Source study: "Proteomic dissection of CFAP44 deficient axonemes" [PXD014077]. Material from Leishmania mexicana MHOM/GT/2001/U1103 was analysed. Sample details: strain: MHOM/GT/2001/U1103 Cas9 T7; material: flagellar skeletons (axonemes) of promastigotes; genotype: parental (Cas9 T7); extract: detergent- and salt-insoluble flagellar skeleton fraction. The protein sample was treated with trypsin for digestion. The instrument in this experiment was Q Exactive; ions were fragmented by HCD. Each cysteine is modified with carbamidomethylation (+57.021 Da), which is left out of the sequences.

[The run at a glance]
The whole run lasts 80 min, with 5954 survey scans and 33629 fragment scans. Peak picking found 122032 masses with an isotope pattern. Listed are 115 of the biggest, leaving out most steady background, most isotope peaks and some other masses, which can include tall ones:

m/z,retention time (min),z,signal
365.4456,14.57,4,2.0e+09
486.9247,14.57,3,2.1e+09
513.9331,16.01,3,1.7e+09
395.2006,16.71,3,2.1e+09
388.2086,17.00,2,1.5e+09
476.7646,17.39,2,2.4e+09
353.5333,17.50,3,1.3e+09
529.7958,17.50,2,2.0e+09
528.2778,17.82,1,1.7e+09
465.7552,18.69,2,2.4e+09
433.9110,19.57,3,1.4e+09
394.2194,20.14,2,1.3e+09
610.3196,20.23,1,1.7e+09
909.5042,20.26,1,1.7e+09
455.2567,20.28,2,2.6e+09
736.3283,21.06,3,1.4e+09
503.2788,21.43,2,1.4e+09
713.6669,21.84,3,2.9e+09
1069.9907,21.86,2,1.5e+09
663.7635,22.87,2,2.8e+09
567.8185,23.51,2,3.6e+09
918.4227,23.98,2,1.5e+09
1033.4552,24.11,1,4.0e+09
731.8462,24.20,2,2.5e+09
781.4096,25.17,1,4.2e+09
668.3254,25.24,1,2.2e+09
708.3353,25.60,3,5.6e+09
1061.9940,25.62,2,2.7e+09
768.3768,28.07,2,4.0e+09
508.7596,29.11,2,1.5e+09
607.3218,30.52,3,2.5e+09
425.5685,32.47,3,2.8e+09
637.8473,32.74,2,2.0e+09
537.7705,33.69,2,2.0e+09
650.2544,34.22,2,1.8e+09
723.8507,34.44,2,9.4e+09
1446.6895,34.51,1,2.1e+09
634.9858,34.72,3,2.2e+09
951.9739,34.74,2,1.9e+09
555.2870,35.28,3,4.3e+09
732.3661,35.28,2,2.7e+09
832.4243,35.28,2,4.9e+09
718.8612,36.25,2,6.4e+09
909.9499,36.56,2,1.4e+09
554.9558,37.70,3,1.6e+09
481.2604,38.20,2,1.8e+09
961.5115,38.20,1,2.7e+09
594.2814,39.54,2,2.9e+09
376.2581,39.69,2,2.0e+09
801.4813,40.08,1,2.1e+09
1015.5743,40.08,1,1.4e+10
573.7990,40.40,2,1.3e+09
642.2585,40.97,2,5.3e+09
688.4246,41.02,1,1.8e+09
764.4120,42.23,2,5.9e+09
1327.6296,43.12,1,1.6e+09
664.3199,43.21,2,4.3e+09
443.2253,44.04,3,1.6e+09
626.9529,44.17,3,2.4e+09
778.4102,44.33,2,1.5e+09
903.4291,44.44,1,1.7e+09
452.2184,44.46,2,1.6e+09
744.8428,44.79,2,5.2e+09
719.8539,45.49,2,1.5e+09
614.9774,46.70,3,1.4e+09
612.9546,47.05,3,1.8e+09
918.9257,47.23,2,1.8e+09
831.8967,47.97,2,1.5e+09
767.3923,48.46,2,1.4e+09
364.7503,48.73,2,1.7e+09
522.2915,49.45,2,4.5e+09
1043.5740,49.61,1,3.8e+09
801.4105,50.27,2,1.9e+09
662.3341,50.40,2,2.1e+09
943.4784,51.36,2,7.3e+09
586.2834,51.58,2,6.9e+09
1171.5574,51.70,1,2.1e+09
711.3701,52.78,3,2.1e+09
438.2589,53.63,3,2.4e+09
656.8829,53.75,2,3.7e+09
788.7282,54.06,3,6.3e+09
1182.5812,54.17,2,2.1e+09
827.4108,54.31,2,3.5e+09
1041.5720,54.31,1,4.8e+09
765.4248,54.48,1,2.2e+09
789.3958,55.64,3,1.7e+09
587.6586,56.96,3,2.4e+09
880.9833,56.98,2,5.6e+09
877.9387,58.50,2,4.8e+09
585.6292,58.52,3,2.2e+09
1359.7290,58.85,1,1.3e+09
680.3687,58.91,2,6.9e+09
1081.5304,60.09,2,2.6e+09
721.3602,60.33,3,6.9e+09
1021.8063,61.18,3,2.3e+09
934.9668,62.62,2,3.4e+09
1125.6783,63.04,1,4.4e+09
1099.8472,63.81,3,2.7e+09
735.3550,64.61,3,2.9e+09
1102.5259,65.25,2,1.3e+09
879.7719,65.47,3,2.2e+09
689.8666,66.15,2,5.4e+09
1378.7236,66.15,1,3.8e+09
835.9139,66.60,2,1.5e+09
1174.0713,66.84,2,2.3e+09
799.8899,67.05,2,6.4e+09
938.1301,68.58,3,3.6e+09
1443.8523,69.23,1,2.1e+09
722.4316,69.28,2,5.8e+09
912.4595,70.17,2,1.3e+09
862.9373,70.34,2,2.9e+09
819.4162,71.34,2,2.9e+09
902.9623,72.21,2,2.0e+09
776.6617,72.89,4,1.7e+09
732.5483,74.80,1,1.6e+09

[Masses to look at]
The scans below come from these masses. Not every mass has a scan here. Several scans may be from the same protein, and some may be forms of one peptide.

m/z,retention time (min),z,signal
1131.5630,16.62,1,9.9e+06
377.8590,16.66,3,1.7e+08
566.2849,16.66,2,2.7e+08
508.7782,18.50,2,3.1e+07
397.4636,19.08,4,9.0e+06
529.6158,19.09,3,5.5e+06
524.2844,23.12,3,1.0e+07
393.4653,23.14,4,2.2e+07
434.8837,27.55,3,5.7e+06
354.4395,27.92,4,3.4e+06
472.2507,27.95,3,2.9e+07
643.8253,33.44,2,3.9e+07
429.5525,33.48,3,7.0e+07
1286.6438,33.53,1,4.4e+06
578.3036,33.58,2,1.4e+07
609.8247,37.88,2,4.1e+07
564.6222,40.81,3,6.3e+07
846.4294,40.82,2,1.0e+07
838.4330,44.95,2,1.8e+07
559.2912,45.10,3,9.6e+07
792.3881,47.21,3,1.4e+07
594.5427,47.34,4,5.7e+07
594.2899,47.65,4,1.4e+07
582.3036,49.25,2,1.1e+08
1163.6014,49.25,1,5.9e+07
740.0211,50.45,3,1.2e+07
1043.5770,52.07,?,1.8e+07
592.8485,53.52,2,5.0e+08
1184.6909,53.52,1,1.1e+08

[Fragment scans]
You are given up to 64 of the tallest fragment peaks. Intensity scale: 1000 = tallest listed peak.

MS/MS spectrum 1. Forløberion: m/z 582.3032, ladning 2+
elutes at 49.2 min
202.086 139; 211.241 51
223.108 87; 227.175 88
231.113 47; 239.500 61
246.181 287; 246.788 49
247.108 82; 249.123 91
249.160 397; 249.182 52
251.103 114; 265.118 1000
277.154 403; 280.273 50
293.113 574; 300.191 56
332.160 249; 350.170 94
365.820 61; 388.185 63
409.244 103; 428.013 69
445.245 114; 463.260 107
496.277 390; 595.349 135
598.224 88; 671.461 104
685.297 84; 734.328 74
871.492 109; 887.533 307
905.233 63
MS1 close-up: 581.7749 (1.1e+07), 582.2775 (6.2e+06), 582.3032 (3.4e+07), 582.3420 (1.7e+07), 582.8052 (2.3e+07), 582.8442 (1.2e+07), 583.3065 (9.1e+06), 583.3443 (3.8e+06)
Matches:
1) YEYLVSYVK | confident
Source protein: Paraflagellar rod component (LMXM_09_1320, E9AMY4)
Fragment annotation: int(SY-CO) (223.108); y2 (246.181); int(YL-CO) (249.160); int(SY) (251.103); a2 (265.118); int(YL) (277.154); b2 (293.113); int(LVS) (300.191); int(VSY-H2O) (332.160); int(VSY) (350.170); y3 (409.244); y4 (496.277); y5 (595.349); y7 (871.492)

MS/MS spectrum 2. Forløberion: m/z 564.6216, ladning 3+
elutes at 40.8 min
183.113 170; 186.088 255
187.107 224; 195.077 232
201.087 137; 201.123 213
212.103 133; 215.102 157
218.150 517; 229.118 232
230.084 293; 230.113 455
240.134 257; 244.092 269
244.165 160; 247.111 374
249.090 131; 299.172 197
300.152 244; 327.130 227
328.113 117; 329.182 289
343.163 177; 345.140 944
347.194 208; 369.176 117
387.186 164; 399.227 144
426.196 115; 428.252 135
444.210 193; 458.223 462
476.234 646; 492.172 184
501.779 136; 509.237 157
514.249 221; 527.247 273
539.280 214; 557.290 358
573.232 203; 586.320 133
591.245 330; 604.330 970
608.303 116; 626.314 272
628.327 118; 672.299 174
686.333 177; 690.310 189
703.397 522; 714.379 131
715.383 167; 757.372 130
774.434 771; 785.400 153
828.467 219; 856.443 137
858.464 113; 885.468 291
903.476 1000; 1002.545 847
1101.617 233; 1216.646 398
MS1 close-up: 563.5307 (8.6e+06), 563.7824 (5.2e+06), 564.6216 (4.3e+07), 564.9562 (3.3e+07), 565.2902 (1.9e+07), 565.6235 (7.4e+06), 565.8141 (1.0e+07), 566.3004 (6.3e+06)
Matches:
1) VM(ox)TQDVVEAVKEEAK | confident
Source protein: Paraflagellar rod component (LMXM_09_1320, E9AMY4)
Fragment annotation: b2-CH4SO (183.113); int(DV-CO) (187.107); int(EA) (201.087); y2-NH3 (201.123); int(TQ-H2O) (212.103); int(DV) (215.102); y2 (218.150); int(VE) (229.118); int(TQ) (230.113); int(QD) (244.092); b2 (247.111); int(M(ox)T) (249.090); int(TQD-H2O) (327.130); y3-H2O (329.182); int(QDV) (343.163); int(TQD) (345.140); y3 (347.194); int(KEE-H2O) (369.176); int(KEE) (387.186); int(VVEA) (399.227); int(EAVK) (428.252); int(TQDV) (444.210); y4-H2O (458.223); y4 (476.234); int(M(ox)TQD) (492.172); y9^2 (501.779); b5-CH4SO (527.247); b5-H2O (573.232); y5-H2O (586.320); b5 (591.245); y5 (604.330); b6-CH4SO (626.314); b6-H2O (672.299); b6 (690.310); y6 (703.397); y13-H2O^2 (714.379); y7 (774.434); y8-H2O (885.468); y8 (903.476); y9 (1002.545); y10 (1101.617)

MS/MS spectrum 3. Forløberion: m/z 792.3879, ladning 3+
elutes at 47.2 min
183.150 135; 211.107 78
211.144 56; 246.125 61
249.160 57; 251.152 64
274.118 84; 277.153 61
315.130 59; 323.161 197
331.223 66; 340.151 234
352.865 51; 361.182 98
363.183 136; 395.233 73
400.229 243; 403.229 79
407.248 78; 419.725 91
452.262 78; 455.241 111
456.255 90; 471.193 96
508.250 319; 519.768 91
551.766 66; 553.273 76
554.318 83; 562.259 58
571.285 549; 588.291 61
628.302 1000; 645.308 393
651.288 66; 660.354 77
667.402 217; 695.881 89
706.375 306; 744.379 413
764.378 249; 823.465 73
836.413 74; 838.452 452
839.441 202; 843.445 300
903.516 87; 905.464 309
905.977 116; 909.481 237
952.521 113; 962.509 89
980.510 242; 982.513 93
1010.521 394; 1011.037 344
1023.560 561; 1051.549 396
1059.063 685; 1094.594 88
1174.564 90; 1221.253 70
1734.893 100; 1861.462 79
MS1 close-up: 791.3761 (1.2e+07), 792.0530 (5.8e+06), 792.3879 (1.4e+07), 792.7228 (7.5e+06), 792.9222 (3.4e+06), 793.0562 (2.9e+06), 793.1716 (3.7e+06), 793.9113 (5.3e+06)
Matches:
1) RLHFLSSTEEDSEVVHFADR isolated at M+1 | probable
Source protein: Paraflagellar rod component (LMXM_09_1320, E9AMY4)
Fragment annotation: y5^2 (323.161); y3 (361.182); b3 (407.248); y4 (508.250); b4 (554.318); y5 (645.308); b5 (667.402); y6 (744.379); b7-H2O (823.465); y7 (843.445)

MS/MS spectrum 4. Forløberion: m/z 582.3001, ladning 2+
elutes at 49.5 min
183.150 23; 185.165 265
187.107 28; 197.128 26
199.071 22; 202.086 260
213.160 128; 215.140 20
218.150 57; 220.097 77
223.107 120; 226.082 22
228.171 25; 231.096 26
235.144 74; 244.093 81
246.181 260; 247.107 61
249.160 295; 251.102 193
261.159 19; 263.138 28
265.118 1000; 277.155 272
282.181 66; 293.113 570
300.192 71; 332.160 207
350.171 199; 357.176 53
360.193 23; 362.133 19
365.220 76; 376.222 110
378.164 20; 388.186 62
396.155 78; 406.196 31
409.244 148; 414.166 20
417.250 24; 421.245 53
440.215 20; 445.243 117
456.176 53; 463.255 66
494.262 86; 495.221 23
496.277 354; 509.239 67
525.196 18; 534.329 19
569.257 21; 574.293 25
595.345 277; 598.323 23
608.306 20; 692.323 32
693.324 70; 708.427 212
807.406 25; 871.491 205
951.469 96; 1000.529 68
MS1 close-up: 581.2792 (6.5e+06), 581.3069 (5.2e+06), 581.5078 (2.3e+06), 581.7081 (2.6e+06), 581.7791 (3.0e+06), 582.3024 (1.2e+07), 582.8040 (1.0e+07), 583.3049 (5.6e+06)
The same precursor as scan 1 and at about the same time. Shared peaks include scan 1's b2, y2, y3, y4, y5 and y7.
Matches:
1) YEYLVSYVK | probable
Source protein: Paraflagellar rod component (LMXM_09_1320, E9AMY4)
Fragment annotation: int(LV-CO) (185.165); int(VS) (187.107); int(LV) (213.160); int(SY-CO) (223.107); y2-H2O (228.171); int(YV-CO) (235.144); y2 (246.181); int(YL-CO) (249.160); int(SY) (251.102); int(YV) (263.138); a2 (265.118); int(YL) (277.155); int(LVS-H2O) (282.181); b2 (293.113); int(LVS) (300.192); int(VSY-H2O) (332.160); int(VSY) (350.171); int(YLV) (376.222); int(EYL-H2O) (388.186); int(EYL) (406.196); y3 (409.244); b3 (456.176); int(YLVS) (463.255); y4 (496.277); b4 (569.257); y5 (595.345); y6 (708.427); y7 (871.491); y8 (1000.529)

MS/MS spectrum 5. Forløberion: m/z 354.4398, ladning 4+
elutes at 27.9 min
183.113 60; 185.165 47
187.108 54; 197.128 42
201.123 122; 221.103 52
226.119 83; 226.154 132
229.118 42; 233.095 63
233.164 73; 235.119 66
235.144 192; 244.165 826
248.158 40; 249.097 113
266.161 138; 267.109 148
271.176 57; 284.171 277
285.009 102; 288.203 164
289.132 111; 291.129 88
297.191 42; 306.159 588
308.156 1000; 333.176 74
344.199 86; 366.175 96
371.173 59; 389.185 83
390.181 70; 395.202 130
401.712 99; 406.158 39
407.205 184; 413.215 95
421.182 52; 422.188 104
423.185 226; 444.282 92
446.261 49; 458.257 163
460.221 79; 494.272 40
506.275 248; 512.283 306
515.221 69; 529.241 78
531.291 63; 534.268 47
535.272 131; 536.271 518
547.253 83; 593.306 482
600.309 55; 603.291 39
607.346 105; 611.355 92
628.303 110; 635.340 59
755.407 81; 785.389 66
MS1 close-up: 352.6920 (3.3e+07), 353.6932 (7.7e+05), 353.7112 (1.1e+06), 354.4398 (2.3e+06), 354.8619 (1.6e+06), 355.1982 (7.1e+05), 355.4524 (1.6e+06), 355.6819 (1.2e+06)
Matches:
1) KMEASLGSVVEHK | confident
Source protein: Paraflagellar rod component (LMXM_09_1320, E9AMY4)
Fragment annotation: y2-H2O (266.161); y2 (284.171); b3-H2O (371.173); b3 (389.185); y3-H2O (395.202); y3 (413.215); b4 (460.221); y4-H2O (494.272); y4 (512.283); b5-H2O (529.241); b5 (547.253); y5 (611.355); y7 (755.407)

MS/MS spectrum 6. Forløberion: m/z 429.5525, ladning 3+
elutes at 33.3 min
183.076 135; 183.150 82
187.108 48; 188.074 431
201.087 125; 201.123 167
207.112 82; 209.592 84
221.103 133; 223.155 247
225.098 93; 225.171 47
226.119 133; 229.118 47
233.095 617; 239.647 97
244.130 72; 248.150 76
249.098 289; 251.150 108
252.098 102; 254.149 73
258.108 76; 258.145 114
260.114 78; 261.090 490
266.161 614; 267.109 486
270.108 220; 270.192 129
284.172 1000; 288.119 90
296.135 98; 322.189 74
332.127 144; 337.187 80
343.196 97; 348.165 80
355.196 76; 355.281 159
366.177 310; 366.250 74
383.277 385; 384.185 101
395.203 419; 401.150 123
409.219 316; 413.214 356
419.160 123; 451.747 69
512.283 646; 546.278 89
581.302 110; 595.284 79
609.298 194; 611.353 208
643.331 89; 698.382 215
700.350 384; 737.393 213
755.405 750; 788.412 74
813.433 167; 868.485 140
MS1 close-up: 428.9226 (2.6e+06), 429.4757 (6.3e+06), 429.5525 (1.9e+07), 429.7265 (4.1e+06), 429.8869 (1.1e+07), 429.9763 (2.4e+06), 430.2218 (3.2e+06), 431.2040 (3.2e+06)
Against scan 5, this peptide measures about 128.09 Da lighter. The peaks in common include scan 5's y2, y3, y4, y5 and y7. Shifted by that mass: that scan's b3 to 261.090 (b2 here), b4 to 332.127 (b3 here), b5 to 419.160 (b4 here).
Matches:
1) MEASLGSVVEHK | confident
Source protein: Paraflagellar rod component (LMXM_09_1320, E9AMY4)
Fragment annotation: int(EA-H2O) (183.076); int(SV) (187.108); int(EA) (201.087); int(SL) (201.123); y3^2 (207.112); int(GSV-H2O) (226.119); int(VE) (229.118); a2 (233.095); int(GSV) (244.130); int(EH-H2O) (249.098); int(SLG) (258.145); b2 (261.090); y2-H2O (266.161); int(EH) (267.109); int(EAS-H2O) (270.108); y2 (284.172); int(EAS) (288.119); b3 (332.127); int(GSVV) (343.196); int(VEH-H2O) (348.165); int(VEH) (366.177); y3-H2O (395.203); b4-H2O (401.150); y3 (413.214); b4 (419.160); y4 (512.283); y5 (611.353); y6 (698.382); y7-H2O (737.393); y7 (755.405); y8 (868.485)
Probably mixed in: ASHIDAAVHIGPHSFR (4+), giving b3 (296.135); y2 (322.189); b4 (409.219); y4 (546.278); b6 (595.284); y5 (643.331); y6 (700.350); y7 (813.433)

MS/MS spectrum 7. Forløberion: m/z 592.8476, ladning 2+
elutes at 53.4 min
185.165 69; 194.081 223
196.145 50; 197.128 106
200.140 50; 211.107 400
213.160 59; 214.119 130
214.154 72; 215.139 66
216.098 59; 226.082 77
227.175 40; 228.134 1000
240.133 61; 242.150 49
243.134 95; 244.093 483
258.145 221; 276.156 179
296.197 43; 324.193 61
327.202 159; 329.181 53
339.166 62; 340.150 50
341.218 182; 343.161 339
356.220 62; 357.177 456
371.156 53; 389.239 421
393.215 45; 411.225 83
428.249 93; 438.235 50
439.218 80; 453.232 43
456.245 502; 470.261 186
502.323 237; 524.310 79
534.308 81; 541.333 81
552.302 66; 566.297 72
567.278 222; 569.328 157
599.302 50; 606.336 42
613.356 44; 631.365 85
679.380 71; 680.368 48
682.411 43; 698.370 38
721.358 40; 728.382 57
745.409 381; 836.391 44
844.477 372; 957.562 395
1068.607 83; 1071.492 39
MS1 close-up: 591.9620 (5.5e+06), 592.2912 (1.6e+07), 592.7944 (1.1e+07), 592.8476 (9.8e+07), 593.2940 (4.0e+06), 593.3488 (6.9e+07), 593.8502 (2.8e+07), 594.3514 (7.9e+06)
Matches:
1) VQLVNEILEK | confident
Source protein: Paraflagellar rod component (LMXM_09_1320, E9AMY4)
Fragment annotation: int(LV-CO) (185.165); a2 (200.140); b2-NH3 (211.107); int(LV) (213.160); int(VN) (214.119); int(QL-CO) (214.154); int(EI-CO) (215.139); int(NE-CO) (216.098); int(NE-H2O) (226.082); int(IL) (227.175); b2 (228.134); int(QL) (242.150); int(EI) (243.134); int(NE) (244.093); y2-H2O (258.145); y2 (276.156); b3-NH3 (324.193); int(LVN) (327.202); int(NEI-H2O) (339.166); b3 (341.218); int(VNE) (343.161); int(EIL) (356.220); int(NEI) (357.177); y3 (389.239); int(LVNE) (456.245); int(NEIL) (470.261); y4 (502.323); y9-H2O^2 (534.308); y5-H2O (613.356); y5 (631.365); y6-NH3 (728.382); y6 (745.409); y7 (844.477); y8 (957.562)

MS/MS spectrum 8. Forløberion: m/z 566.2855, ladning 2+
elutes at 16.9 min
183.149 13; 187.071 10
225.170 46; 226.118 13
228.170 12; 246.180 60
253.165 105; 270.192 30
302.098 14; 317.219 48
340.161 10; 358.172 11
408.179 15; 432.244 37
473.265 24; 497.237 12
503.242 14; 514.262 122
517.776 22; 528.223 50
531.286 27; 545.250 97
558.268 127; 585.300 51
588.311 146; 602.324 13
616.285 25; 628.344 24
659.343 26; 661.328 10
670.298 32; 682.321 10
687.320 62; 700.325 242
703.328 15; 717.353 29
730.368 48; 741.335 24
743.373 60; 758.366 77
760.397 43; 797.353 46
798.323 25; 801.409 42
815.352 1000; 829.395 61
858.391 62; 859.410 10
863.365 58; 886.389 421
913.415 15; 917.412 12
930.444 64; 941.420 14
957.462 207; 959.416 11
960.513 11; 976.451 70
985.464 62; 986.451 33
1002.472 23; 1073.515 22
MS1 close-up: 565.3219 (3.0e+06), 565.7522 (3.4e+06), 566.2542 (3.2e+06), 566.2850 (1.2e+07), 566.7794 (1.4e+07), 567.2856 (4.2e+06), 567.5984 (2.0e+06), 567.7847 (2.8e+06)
Matches:
1) LREDADDAVK | confident
Source protein: Paraflagellar rod component (LMXM_09_1320, E9AMY4)
Fragment annotation: int(DA) (187.071); y2-H2O (228.170); y2 (246.180); b2-NH3 (253.165); b2 (270.192); int(DAD) (302.098); y3 (317.219); b7^2 (408.179); y4 (432.244); b4-NH3 (497.237); b4 (514.262); b5 (585.300); b6-H2O (682.321); b6 (700.325); b7-NH3 (798.323); b7 (815.352); a8 (858.391); b8 (886.389); a9 (957.462); b9 (985.464)

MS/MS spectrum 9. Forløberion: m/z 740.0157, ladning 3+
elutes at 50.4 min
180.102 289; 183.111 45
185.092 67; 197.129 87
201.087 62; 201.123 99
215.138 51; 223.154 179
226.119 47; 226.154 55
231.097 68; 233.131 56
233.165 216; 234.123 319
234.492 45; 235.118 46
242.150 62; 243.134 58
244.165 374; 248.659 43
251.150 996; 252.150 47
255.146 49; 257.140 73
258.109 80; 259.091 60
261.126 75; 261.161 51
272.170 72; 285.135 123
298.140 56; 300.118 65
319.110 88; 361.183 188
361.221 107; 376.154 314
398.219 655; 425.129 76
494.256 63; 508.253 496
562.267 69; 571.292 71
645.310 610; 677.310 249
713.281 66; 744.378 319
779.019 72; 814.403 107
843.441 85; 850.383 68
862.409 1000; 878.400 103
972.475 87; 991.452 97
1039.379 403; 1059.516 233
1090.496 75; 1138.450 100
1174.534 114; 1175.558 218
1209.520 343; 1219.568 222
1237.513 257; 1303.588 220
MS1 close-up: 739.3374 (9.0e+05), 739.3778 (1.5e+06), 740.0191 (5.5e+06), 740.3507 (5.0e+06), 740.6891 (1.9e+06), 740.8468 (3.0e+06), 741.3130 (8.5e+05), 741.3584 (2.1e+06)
Matches:
1) LHFLSSTEEDSEVVHFADR | confident
Source protein: Paraflagellar rod component (LMXM_09_1320, E9AMY4)
Fragment annotation: a2 (223.154); b2 (251.150); y3 (361.183); b3 (398.219); y4 (508.253); y5 (645.310); y6 (744.378); y7 (843.441); y8 (972.475); y9 (1059.516); y10 (1174.534); y11 (1303.588)

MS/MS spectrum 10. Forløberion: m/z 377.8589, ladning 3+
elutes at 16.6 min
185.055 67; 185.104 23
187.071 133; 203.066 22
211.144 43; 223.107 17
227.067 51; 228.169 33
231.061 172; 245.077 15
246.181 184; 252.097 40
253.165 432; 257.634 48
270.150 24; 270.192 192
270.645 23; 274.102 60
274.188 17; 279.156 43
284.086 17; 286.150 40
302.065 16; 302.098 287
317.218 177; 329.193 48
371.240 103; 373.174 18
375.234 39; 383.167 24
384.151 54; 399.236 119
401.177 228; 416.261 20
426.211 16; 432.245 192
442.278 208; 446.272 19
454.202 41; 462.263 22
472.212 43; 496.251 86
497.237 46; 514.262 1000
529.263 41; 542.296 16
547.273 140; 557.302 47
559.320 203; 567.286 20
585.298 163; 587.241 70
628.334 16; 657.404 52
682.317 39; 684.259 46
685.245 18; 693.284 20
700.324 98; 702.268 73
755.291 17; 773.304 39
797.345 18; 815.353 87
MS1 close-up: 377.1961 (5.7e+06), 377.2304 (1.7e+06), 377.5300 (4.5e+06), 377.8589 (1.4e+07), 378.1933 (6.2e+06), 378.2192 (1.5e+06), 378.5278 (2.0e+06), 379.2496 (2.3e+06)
Same neutral mass as scan 8, in a different charge state and at about the same time. The peaks in common include that scan's b2, b4, b5, b6, b7, y2, y3 and y4.
Matches:
1) LREDADDAVK | confident
Source protein: Paraflagellar rod component (LMXM_09_1320, E9AMY4)
Fragment annotation: int(DA) (187.071); int(DD-CO) (203.066); int(ED-H2O) (227.067); y2-H2O (228.169); int(DD) (231.061); int(ED) (245.077); y2 (246.181); b2-NH3 (253.165); b4^2 (257.634); b2 (270.192); int(RE) (286.150); int(DAD) (302.098); y3 (317.218); a3 (371.240); int(RED-H2O) (383.167); b3 (399.236); int(RED) (401.177); y4 (432.245); int(REDA) (472.212); b4-H2O (496.251); b4-NH3 (497.237); b4 (514.262); y5-H2O (529.263); y5 (547.273); a5 (557.302); b5-H2O (567.286); b5 (585.298); b6-H2O (682.317); b6 (700.324); b7-H2O (797.345); b7 (815.353)

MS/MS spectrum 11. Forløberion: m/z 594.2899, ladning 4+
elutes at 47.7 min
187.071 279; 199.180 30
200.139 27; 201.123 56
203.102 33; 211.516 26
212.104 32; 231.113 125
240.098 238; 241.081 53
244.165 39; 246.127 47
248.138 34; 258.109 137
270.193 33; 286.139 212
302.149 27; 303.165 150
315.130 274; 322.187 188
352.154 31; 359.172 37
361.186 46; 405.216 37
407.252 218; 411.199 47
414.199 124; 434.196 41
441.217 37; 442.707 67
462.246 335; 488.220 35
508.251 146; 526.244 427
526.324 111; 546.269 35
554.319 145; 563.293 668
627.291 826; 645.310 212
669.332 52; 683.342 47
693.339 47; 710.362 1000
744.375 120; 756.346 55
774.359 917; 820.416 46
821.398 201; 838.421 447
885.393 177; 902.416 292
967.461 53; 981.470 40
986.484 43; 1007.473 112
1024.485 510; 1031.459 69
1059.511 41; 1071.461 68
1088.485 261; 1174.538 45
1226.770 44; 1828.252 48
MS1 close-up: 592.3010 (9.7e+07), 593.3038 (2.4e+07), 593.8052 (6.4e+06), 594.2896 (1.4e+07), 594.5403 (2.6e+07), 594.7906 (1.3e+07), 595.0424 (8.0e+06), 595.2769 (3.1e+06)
Relative to scan 9, the neutral mass is about 156.11 Da heavier. Recurring here: scan 9's y3, y4, y5, y6, y9 and y10. Moved by the same mass: scan 9's b2 to 407.252 (b3 here), b3 to 554.319 (b4 here).
Matches:
1) RLHFLSSTEEDSEVVHFADR | probable
Source protein: Paraflagellar rod component (LMXM_09_1320, E9AMY4)
Fragment annotation: b2 (270.193); y3 (361.186); b3 (407.252); y4 (508.251); a4 (526.324); b4 (554.319); y5-H2O (627.291); y5 (645.310); y6 (744.375); y16-NH3^2 (902.416); b17^2 (1007.473); y9 (1059.511); y10 (1174.538)
Probably mixed in: VGEQFTGM(ox)FR (2+), giving b3 (286.139); y2 (322.187); b4 (414.199); y4 (526.244); y6 (774.359); y8 (1031.459); y9 (1088.485)

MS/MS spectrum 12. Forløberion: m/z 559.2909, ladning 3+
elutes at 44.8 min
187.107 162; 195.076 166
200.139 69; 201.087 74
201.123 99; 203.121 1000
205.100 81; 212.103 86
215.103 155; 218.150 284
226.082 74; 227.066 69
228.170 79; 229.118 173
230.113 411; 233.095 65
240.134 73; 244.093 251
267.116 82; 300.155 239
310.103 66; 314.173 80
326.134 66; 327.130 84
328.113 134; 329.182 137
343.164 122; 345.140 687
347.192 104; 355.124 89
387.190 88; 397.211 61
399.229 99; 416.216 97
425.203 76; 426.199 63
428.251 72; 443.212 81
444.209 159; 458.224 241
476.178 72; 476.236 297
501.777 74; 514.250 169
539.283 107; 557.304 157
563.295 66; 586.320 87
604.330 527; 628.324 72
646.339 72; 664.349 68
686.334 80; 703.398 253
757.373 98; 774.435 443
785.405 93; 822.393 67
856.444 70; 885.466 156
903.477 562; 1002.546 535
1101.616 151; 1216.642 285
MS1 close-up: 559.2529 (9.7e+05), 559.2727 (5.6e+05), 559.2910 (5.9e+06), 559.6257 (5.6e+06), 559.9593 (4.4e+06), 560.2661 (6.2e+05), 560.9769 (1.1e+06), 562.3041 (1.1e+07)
Compared with scan 2, this peptide measures about 15.99 Da lighter. Shared peaks include that scan's y4, y5, y6, y7, y8, y9, y9^2 and y10.
Matches:
1) VMTQDVVEAVKEEAK | confident
Source protein: Paraflagellar rod component (LMXM_09_1320, E9AMY4)
Fragment annotation: int(DV-CO) (187.107); y2-H2O (200.139); int(EA) (201.087); y2-NH3 (201.123); a2 (203.121); int(MT-CO) (205.100); int(TQ-H2O) (212.103); int(DV) (215.103); y2 (218.150); int(VK) (228.170); int(VE) (229.118); int(TQ) (230.113); int(MT) (233.095); int(QD) (244.093); int(VEA) (300.155); int(DVV) (314.173); int(TQD-H2O) (327.130); y3-H2O (329.182); int(QDV) (343.164); int(TQD) (345.140); y3 (347.192); int(KEE) (387.190); int(EAVK) (428.251); int(DVVE) (443.212); int(TQDV) (444.209); y4-H2O (458.224); int(MTQD) (476.178); y4 (476.236); y9^2 (501.777); y5-H2O (586.320); y5 (604.330); y6 (703.398); y7 (774.435); y8-H2O (885.466); y8 (903.477); y9 (1002.546); y10 (1101.616); y11 (1216.642)

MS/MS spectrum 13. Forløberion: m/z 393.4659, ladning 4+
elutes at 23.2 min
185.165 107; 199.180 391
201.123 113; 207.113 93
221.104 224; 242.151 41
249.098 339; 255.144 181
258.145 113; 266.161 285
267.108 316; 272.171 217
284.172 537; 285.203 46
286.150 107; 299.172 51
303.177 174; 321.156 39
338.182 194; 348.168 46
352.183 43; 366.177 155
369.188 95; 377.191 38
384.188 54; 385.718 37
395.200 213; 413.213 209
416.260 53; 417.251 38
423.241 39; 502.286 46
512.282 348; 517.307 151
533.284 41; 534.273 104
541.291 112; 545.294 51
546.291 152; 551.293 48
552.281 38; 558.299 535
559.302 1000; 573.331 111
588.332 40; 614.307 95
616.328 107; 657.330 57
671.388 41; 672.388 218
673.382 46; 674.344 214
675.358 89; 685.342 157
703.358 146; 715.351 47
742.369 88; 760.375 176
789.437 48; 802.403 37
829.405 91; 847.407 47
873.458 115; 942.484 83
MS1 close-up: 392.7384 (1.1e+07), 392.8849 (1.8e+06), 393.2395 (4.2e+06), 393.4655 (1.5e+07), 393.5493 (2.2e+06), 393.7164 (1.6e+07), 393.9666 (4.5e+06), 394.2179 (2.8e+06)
Compared with scan 5, this peptide measures about 156.10 Da heavier. Recurring here: that scan's y2, y3 and y4. Shifted by that mass: that scan's b3 to 545.294 (b4 here), b4 to 616.328 (b5 here), b5 to 703.358 (b6 here).
Matches:
1) RKMEASLGSVVEHK | confident
Source protein: Paraflagellar rod component (LMXM_09_1320, E9AMY4)
Fragment annotation: y3^2 (207.113); int(SLG) (258.145); y2-H2O (266.161); y2 (284.172); b2 (285.203); int(VEH-H2O) (348.168); b6^2 (352.183); int(VEH) (366.177); y3-H2O (395.200); y3 (413.213); y4 (512.282); b4 (545.294); a5 (588.332); b5 (616.328); a6 (675.358); b6-H2O (685.342); b6 (703.358); b8 (873.458); b9-H2O (942.484)

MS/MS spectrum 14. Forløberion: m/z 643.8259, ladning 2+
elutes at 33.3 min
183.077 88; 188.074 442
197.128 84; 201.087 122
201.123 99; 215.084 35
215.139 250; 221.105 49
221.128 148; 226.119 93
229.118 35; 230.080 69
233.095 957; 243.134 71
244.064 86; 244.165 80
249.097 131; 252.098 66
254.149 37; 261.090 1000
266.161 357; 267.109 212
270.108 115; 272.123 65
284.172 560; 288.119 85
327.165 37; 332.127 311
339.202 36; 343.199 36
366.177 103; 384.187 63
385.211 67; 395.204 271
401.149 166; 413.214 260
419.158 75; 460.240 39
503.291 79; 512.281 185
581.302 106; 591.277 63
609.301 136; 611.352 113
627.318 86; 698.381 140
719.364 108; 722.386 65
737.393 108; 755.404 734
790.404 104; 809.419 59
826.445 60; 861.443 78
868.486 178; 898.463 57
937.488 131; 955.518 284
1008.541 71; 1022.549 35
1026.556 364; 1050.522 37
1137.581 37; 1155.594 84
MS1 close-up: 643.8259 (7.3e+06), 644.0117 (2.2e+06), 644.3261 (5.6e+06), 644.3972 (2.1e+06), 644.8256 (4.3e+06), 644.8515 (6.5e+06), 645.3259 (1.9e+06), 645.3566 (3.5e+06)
Same neutral mass as scan 6, in a different charge state and at about the same time. Recurring here: scan 6's b4, y2, y3, y4, y5, y6, y7 and y8.
Matches:
1) MEASLGSVVEHK | confident
Source protein: Paraflagellar rod component (LMXM_09_1320, E9AMY4)
Fragment annotation: int(EA-H2O) (183.077); int(EA) (201.087); int(SL) (201.123); int(VE) (229.118); a2 (233.095); int(EH-H2O) (249.097); b2 (261.090); y2-H2O (266.161); int(EH) (267.109); int(EAS-H2O) (270.108); y2 (284.172); int(EAS) (288.119); b3 (332.127); int(GSVV) (343.199); int(VEH) (366.177); y3-H2O (395.204); b4-H2O (401.149); y3 (413.214); b4 (419.158); y4 (512.281); y5 (611.352); y6 (698.381); y7-H2O (737.393); y7 (755.404); y8 (868.486); y9 (955.518); y10-H2O (1008.541); y10 (1026.556); y11-H2O (1137.581); y11 (1155.594)

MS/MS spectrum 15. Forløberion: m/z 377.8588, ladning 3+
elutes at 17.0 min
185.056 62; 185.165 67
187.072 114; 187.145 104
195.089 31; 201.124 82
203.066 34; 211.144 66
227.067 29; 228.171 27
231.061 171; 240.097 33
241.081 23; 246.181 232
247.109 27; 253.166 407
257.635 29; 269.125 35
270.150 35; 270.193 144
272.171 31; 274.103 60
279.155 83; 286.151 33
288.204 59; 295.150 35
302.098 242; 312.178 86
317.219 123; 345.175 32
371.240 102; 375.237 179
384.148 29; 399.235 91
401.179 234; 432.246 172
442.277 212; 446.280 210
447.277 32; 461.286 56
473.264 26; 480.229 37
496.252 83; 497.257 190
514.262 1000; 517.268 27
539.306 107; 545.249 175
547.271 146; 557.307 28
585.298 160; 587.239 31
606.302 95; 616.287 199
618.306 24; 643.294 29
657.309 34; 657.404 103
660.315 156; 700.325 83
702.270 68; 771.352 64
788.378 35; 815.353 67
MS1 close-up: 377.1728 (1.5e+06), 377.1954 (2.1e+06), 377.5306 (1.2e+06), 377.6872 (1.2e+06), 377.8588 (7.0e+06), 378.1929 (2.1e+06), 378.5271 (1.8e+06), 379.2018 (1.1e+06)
Same precursor as scan 10 and at about the same time. The peaks in common include scan 10's b4^2, b5, b6, b7, y2, y3, y4 and y5.
Matches:
1) LREDADDAVK | confident
Source protein: Paraflagellar rod component (LMXM_09_1320, E9AMY4)
Fragment annotation: int(DA) (187.072); int(DD-CO) (203.066); y2-H2O (228.171); int(DD) (231.061); y2 (246.181); b2-NH3 (253.166); b4^2 (257.635); b2 (270.193); int(RE) (286.151); int(DAD) (302.098); y3 (317.219); a3 (371.240); b3 (399.235); int(RED) (401.179); y4 (432.246); b4-H2O (496.252); b4 (514.262); y5 (547.271); a5 (557.307); b5 (585.298); y6 (618.306); b6 (700.325); b7 (815.353)

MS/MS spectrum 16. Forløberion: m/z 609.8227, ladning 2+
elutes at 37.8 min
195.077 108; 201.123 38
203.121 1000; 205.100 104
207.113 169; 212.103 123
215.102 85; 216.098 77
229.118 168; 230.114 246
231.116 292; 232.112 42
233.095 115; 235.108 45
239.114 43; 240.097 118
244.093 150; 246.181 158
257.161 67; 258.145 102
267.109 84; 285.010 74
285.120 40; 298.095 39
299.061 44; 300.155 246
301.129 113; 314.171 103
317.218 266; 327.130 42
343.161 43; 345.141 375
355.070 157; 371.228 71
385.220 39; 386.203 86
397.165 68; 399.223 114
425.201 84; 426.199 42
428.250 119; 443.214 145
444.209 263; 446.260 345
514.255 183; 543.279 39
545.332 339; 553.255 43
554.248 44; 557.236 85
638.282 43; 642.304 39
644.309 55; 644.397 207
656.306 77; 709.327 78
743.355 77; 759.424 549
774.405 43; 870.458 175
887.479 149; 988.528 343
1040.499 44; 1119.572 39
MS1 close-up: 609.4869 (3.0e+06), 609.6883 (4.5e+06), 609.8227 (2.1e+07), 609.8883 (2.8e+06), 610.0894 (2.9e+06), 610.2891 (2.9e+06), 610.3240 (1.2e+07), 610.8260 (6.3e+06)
Compared with scan 12, this peptide measures about 457.22 Da lighter. Moved by the same mass: that scan's y6 to 246.181 (y2 here), y7 to 317.218 (y3 here), y8 to 446.260 (y4 here), y9 to 545.332 (y5 here), y10 to 644.397 (y6 here).
Matches:
1) VMTQDVVEAVK | confident
Source protein: Paraflagellar rod component (LMXM_09_1320, E9AMY4)
Fragment annotation: int(VE-CO) (201.123); a2 (203.121); int(MT-CO) (205.100); int(TQ-H2O) (212.103); int(DV) (215.102); int(QD-CO) (216.098); int(VE) (229.118); int(TQ) (230.114); b2 (231.116); int(MT) (233.095); int(QD) (244.093); y2 (246.181); int(VEA) (300.155); int(DVV) (314.171); y3 (317.218); int(TQD-H2O) (327.130); int(QDV) (343.161); int(TQD) (345.141); int(VVEA) (399.223); y4-H2O (428.250); int(DVVE) (443.214); int(TQDV) (444.209); y4 (446.260); y5 (545.332); b5-H2O (557.236); y6 (644.397); b6-H2O (656.306); y7 (759.424); y8-NH3 (870.458); y8 (887.479); y9 (988.528); y10 (1119.572)

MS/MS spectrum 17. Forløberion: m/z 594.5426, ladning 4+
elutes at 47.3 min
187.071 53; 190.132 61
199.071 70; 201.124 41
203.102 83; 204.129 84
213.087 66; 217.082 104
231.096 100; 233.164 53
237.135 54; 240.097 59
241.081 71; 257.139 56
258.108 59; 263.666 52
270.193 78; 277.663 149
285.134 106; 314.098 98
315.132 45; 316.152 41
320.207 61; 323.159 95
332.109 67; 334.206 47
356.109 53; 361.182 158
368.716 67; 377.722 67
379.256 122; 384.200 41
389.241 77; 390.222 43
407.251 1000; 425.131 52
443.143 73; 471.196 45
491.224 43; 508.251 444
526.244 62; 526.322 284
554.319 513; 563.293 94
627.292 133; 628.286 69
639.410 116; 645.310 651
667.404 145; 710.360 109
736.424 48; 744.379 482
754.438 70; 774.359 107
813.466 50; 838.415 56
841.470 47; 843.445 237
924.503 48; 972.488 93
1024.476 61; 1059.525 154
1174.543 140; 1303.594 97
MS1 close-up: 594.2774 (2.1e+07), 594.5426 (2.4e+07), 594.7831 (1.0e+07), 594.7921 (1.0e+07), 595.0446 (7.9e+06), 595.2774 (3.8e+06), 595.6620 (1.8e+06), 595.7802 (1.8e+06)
Matches:
1) RLHFLSSTEEDSEVVHFADR isolated at M+1 | confident
Source protein: Paraflagellar rod component (LMXM_09_1320, E9AMY4)
Fragment annotation: int(AD) (187.071); int(SE-H2O) (199.071); int(LS) (201.124); int(TE-CO) (203.102); b3^2 (204.129); int(TE-H2O) (213.087); int(SE) (217.082); int(TE) (231.096); int(VH) (237.135); int(HF-CO) (257.139); b2 (270.193); b4^2 (277.663); int(HF) (285.134); int(EDS-H2O) (314.098); int(SEV) (316.152); y5^2 (323.159); int(EDS) (332.109); b5^2 (334.206); y3 (361.182); b6-H2O^2 (368.716); b6^2 (377.722); a3 (379.256); int(VHF) (384.200); b3-H2O (389.241); b3-NH3 (390.222); b3 (407.251); int(HFAD) (471.196); y4-NH3 (491.224); y4 (508.251); a4 (526.322); b4 (554.319); y5-NH3 (628.286); a5 (639.410); y5 (645.310); b5 (667.404); b6-H2O (736.424); y6 (744.379); b6 (754.438); b7 (841.470); y7 (843.445); b8-H2O (924.503); y8 (972.488); y9 (1059.525); y10 (1174.543); y11 (1303.594)

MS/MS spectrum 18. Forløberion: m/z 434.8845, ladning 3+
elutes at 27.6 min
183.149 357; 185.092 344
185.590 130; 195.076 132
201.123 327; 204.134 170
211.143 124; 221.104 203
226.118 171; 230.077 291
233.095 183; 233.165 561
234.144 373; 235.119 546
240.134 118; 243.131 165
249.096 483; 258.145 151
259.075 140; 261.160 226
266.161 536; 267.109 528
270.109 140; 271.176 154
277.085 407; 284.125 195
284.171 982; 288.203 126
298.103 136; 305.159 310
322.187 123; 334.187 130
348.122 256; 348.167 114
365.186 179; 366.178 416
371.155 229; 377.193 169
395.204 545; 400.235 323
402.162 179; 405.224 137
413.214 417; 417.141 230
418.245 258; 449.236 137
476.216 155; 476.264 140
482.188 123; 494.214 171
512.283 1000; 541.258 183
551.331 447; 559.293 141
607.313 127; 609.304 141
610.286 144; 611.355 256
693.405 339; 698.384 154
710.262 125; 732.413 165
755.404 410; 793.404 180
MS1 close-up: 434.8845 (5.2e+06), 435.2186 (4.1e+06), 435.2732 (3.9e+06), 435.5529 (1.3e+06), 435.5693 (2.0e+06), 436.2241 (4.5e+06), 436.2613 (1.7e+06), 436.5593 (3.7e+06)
Compared with scan 14, the neutral mass is about 15.99 Da heavier. The peaks in common include scan 14's y2, y3, y4, y5, y6 and y7. Moved by the same mass: scan 14's b2 to 277.085, b3 to 348.122.
Matches:
1) M(ox)EASLGSVVEHK | confident
Source protein: Paraflagellar rod component (LMXM_09_1320, E9AMY4)
Fragment annotation: int(SLG-H2O) (240.134); int(SLG) (258.145); b2-H2O (259.075); y2-H2O (266.161); b2 (277.085); b3-CH4SO (284.125); y2 (284.171); b3 (348.122); int(VEH-H2O) (348.167); int(VEH) (366.178); b4-CH4SO (371.155); y3-H2O (395.204); y3 (413.214); b4-H2O (417.141); y4 (512.283); b6-CH4SO (541.258); y5 (611.355); y6 (698.384); y7 (755.404)

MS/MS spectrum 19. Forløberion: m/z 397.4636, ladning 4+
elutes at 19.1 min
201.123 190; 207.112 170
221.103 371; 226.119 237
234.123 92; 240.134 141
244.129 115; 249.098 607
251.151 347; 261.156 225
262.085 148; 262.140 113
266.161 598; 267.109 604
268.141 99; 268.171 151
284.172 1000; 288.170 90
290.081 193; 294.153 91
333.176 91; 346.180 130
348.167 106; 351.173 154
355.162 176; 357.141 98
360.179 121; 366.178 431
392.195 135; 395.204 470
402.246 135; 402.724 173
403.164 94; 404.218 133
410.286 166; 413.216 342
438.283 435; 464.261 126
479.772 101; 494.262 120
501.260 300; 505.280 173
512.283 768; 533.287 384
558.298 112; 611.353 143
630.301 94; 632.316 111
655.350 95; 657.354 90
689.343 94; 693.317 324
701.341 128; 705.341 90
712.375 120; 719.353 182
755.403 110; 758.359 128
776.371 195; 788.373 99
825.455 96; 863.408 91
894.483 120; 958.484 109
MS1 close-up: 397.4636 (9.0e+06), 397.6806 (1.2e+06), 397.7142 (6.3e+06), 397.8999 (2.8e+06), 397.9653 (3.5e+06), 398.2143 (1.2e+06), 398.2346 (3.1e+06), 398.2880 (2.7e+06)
Relative to scan 13, this peptide measures about 15.99 Da heavier. Shared peaks include that scan's y2, y3, y3^2 and y4. Shifted by that mass, divided by the ion's charge: that scan's b5 to 632.316, b6 to 719.353, b6^2 to 360.179.
Matches:
1) RKM(ox)EASLGSVVEHK | confident
Source protein: Paraflagellar rod component (LMXM_09_1320, E9AMY4)
Fragment annotation: y3^2 (207.112); int(GSV-H2O) (226.119); int(GSV) (244.129); y2-H2O (266.161); y2 (284.172); int(VEH-H2O) (348.167); b6-H2O^2 (351.173); b6^2 (360.179); int(VEH) (366.178); y3-H2O (395.204); y3 (413.216); y4 (512.283); y5 (611.353); b5 (632.316); b6-CH4SO (655.350); b6-H2O (701.341); b6 (719.353); y7 (755.403); b8-CH4SO (825.455); b9-H2O (958.484)

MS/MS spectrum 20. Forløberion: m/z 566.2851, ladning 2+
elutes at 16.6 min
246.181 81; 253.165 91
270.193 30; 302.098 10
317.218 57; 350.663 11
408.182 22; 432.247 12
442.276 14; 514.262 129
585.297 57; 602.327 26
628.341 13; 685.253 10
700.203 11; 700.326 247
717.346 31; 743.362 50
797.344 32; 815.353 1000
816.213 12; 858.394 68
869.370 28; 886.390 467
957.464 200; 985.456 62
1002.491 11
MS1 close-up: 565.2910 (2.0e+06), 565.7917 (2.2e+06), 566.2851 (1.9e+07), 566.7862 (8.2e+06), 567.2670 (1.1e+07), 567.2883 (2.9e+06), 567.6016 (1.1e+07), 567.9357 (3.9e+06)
Same neutral mass as scan 10, at another charge and at about the same time. Shared peaks include scan 10's b2, b4, b5, b6, b7, y2, y3 and y4.
Matches:
1) LREDADDAVK | confident
Source protein: Paraflagellar rod component (LMXM_09_1320, E9AMY4)
Fragment annotation: y2 (246.181); b2-NH3 (253.165); b2 (270.193); int(DAD) (302.098); y3 (317.218); b6^2 (350.663); b7^2 (408.182); y4 (432.247); b4 (514.262); b5 (585.297); b6 (700.326); b7-H2O (797.344); b7 (815.353); a8 (858.394); b8-NH3 (869.370); b8 (886.390); a9 (957.464); b9 (985.456)

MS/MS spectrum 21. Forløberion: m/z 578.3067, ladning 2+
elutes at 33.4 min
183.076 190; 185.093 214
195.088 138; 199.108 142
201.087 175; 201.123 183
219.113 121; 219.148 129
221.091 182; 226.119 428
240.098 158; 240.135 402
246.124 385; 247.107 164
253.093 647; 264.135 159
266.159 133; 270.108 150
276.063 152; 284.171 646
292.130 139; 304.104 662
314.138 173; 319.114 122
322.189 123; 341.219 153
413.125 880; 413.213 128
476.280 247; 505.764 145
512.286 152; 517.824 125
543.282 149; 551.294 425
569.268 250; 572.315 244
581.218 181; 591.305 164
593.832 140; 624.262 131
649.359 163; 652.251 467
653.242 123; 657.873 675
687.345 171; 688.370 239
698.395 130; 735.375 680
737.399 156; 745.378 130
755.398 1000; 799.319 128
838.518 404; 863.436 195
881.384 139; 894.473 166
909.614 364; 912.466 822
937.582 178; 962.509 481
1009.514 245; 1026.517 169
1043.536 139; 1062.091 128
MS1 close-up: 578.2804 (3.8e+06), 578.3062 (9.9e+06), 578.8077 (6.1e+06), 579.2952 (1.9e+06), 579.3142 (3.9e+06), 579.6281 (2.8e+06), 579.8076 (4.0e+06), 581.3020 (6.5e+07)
Relative to scan 6, this peptide measures about 131.04 Da lighter. The peaks in common include scan 6's y2, y3, y4, y6 and y7. Moved by the same mass: scan 6's b3 to 201.087 (b2 here).
Matches:
1) EASLGSVVEHK | confident
Source protein: Paraflagellar rod component (LMXM_09_1320, E9AMY4)
Fragment annotation: b2-H2O (183.076); b2 (201.087); y2-H2O (266.159); b3-H2O (270.108); y2 (284.171); y3 (413.213); y4 (512.286); y6 (698.395); y7-H2O (737.399); y7 (755.398); b10 (1009.514)

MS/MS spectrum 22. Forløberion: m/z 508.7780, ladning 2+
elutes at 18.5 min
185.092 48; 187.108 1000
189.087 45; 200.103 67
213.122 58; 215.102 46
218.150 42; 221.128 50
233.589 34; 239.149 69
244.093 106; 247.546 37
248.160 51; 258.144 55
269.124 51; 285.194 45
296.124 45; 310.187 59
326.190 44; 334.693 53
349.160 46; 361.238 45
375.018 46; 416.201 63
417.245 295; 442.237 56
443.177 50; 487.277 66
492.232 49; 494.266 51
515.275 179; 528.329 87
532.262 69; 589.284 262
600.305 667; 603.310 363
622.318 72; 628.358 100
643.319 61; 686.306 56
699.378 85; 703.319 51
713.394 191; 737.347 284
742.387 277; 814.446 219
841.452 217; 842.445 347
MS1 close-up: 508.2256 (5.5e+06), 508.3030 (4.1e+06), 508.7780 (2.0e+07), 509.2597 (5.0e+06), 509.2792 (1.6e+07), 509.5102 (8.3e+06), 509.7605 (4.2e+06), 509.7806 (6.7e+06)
Matches:
1) SAVRADLER | confident
Source protein: Paraflagellar rod component (LMXM_09_1320, E9AMY4)
Fragment annotation: b3 (258.144); y3 (417.245); int(VRAD) (442.237); b6 (600.305); y5 (603.310); b7 (713.394); y6-NH3 (742.387); y7-NH3 (841.452)

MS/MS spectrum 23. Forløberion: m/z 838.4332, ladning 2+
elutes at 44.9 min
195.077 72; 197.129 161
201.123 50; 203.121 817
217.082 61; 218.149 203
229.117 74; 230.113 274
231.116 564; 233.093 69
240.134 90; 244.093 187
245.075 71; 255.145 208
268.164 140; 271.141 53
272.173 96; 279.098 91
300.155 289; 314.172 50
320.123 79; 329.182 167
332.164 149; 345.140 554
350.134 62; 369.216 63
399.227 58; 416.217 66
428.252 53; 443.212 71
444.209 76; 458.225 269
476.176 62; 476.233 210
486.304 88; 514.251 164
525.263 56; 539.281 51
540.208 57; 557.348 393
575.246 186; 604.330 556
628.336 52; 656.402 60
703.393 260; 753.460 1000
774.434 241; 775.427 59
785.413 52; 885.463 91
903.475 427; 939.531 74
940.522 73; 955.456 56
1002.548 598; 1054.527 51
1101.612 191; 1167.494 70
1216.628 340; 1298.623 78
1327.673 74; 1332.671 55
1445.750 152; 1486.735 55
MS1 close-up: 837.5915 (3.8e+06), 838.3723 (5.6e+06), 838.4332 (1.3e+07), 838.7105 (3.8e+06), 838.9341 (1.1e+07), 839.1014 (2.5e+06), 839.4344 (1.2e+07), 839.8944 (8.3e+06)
Same neutral mass as scan 12, at another charge and at about the same time. Recurring here: scan 12's y4, y5, y6, y7, y8, y9, y10 and y11.
Matches:
1) VMTQDVVEAVKEEAK | confident
Source protein: Paraflagellar rod component (LMXM_09_1320, E9AMY4)
Fragment annotation: y2-NH3 (201.123); a2 (203.121); y2 (218.149); int(VE) (229.117); int(TQ) (230.113); b2 (231.116); int(MT) (233.093); int(QD) (244.093); int(VEA) (300.155); int(DVV) (314.172); y3-H2O (329.182); b3 (332.164); int(TQD) (345.140); int(EAVK) (428.252); int(DVVE) (443.212); int(TQDV) (444.209); y4-H2O (458.225); int(MTQD) (476.176); y4 (476.233); b5 (575.246); y5 (604.330); y6 (703.393); y7 (774.434); y8-H2O (885.463); y8 (903.475); b9-H2O (955.456); y9 (1002.548); b10-H2O (1054.527); y10 (1101.612); y11 (1216.628); y12-NH3 (1327.673); y13 (1445.750)

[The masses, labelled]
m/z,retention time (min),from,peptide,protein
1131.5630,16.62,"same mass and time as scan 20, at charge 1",LREDADDAVK,Paraflagellar rod component (E9AMY4)
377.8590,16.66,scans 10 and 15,LREDADDAVK,Paraflagellar rod component (E9AMY4)
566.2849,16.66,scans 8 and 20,LREDADDAVK,Paraflagellar rod component (E9AMY4)
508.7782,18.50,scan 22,SAVRADLER,Paraflagellar rod component (E9AMY4)
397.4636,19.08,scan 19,RKM(ox)EASLGSVVEHK,Paraflagellar rod component (E9AMY4)
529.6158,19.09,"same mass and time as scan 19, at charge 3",RKM(ox)EASLGSVVEHK,Paraflagellar rod component (E9AMY4)
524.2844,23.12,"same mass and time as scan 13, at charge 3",RKMEASLGSVVEHK,Paraflagellar rod component (E9AMY4)
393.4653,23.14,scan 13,RKMEASLGSVVEHK,Paraflagellar rod component (E9AMY4)
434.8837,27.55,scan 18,M(ox)EASLGSVVEHK,Paraflagellar rod component (E9AMY4)
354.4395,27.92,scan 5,KMEASLGSVVEHK,Paraflagellar rod component (E9AMY4)
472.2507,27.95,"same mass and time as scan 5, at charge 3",KMEASLGSVVEHK,Paraflagellar rod component (E9AMY4)
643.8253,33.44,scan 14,MEASLGSVVEHK,Paraflagellar rod component (E9AMY4)
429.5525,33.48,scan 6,MEASLGSVVEHK,Paraflagellar rod component (E9AMY4)
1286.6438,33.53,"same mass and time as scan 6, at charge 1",MEASLGSVVEHK,Paraflagellar rod component (E9AMY4)
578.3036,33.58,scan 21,EASLGSVVEHK,Paraflagellar rod component (E9AMY4)
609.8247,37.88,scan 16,VMTQDVVEAVK,Paraflagellar rod component (E9AMY4)
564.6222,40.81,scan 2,VM(ox)TQDVVEAVKEEAK,Paraflagellar rod component (E9AMY4)
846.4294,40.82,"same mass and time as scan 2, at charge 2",VM(ox)TQDVVEAVKEEAK,Paraflagellar rod component (E9AMY4)
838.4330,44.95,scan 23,VMTQDVVEAVKEEAK,Paraflagellar rod component (E9AMY4)
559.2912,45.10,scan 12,VMTQDVVEAVKEEAK,Paraflagellar rod component (E9AMY4)
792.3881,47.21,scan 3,RLHFLSSTEEDSEVVHFADR isolated at M+1,Paraflagellar rod component (E9AMY4)
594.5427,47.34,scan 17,RLHFLSSTEEDSEVVHFADR isolated at M+1,Paraflagellar rod component (E9AMY4)
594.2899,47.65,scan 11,RLHFLSSTEEDSEVVHFADR,Paraflagellar rod component (E9AMY4)
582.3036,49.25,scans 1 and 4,YEYLVSYVK,Paraflagellar rod component (E9AMY4)
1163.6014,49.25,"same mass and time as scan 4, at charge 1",YEYLVSYVK,Paraflagellar rod component (E9AMY4)
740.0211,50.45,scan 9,LHFLSSTEEDSEVVHFADR,Paraflagellar rod component (E9AMY4)
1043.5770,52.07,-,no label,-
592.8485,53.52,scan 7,VQLVNEILEK,Paraflagellar rod component (E9AMY4)
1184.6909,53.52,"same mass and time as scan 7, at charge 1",VQLVNEILEK,Paraflagellar rod component (E9AMY4)

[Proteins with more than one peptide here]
- Scans 1, 2, 3, 4, 5, 6, 7, 8, 9, 10, 11, 12, 13, 14, 15, 16, 17, 18, 19, 20, 21, 22 and 23: 12 peptides of Paraflagellar rod component (LMXM_09_1320, E9AMY4). These scans cover residues 218-246, 250-259, 270-278, 302-325 and 338-352 of its 605 residues.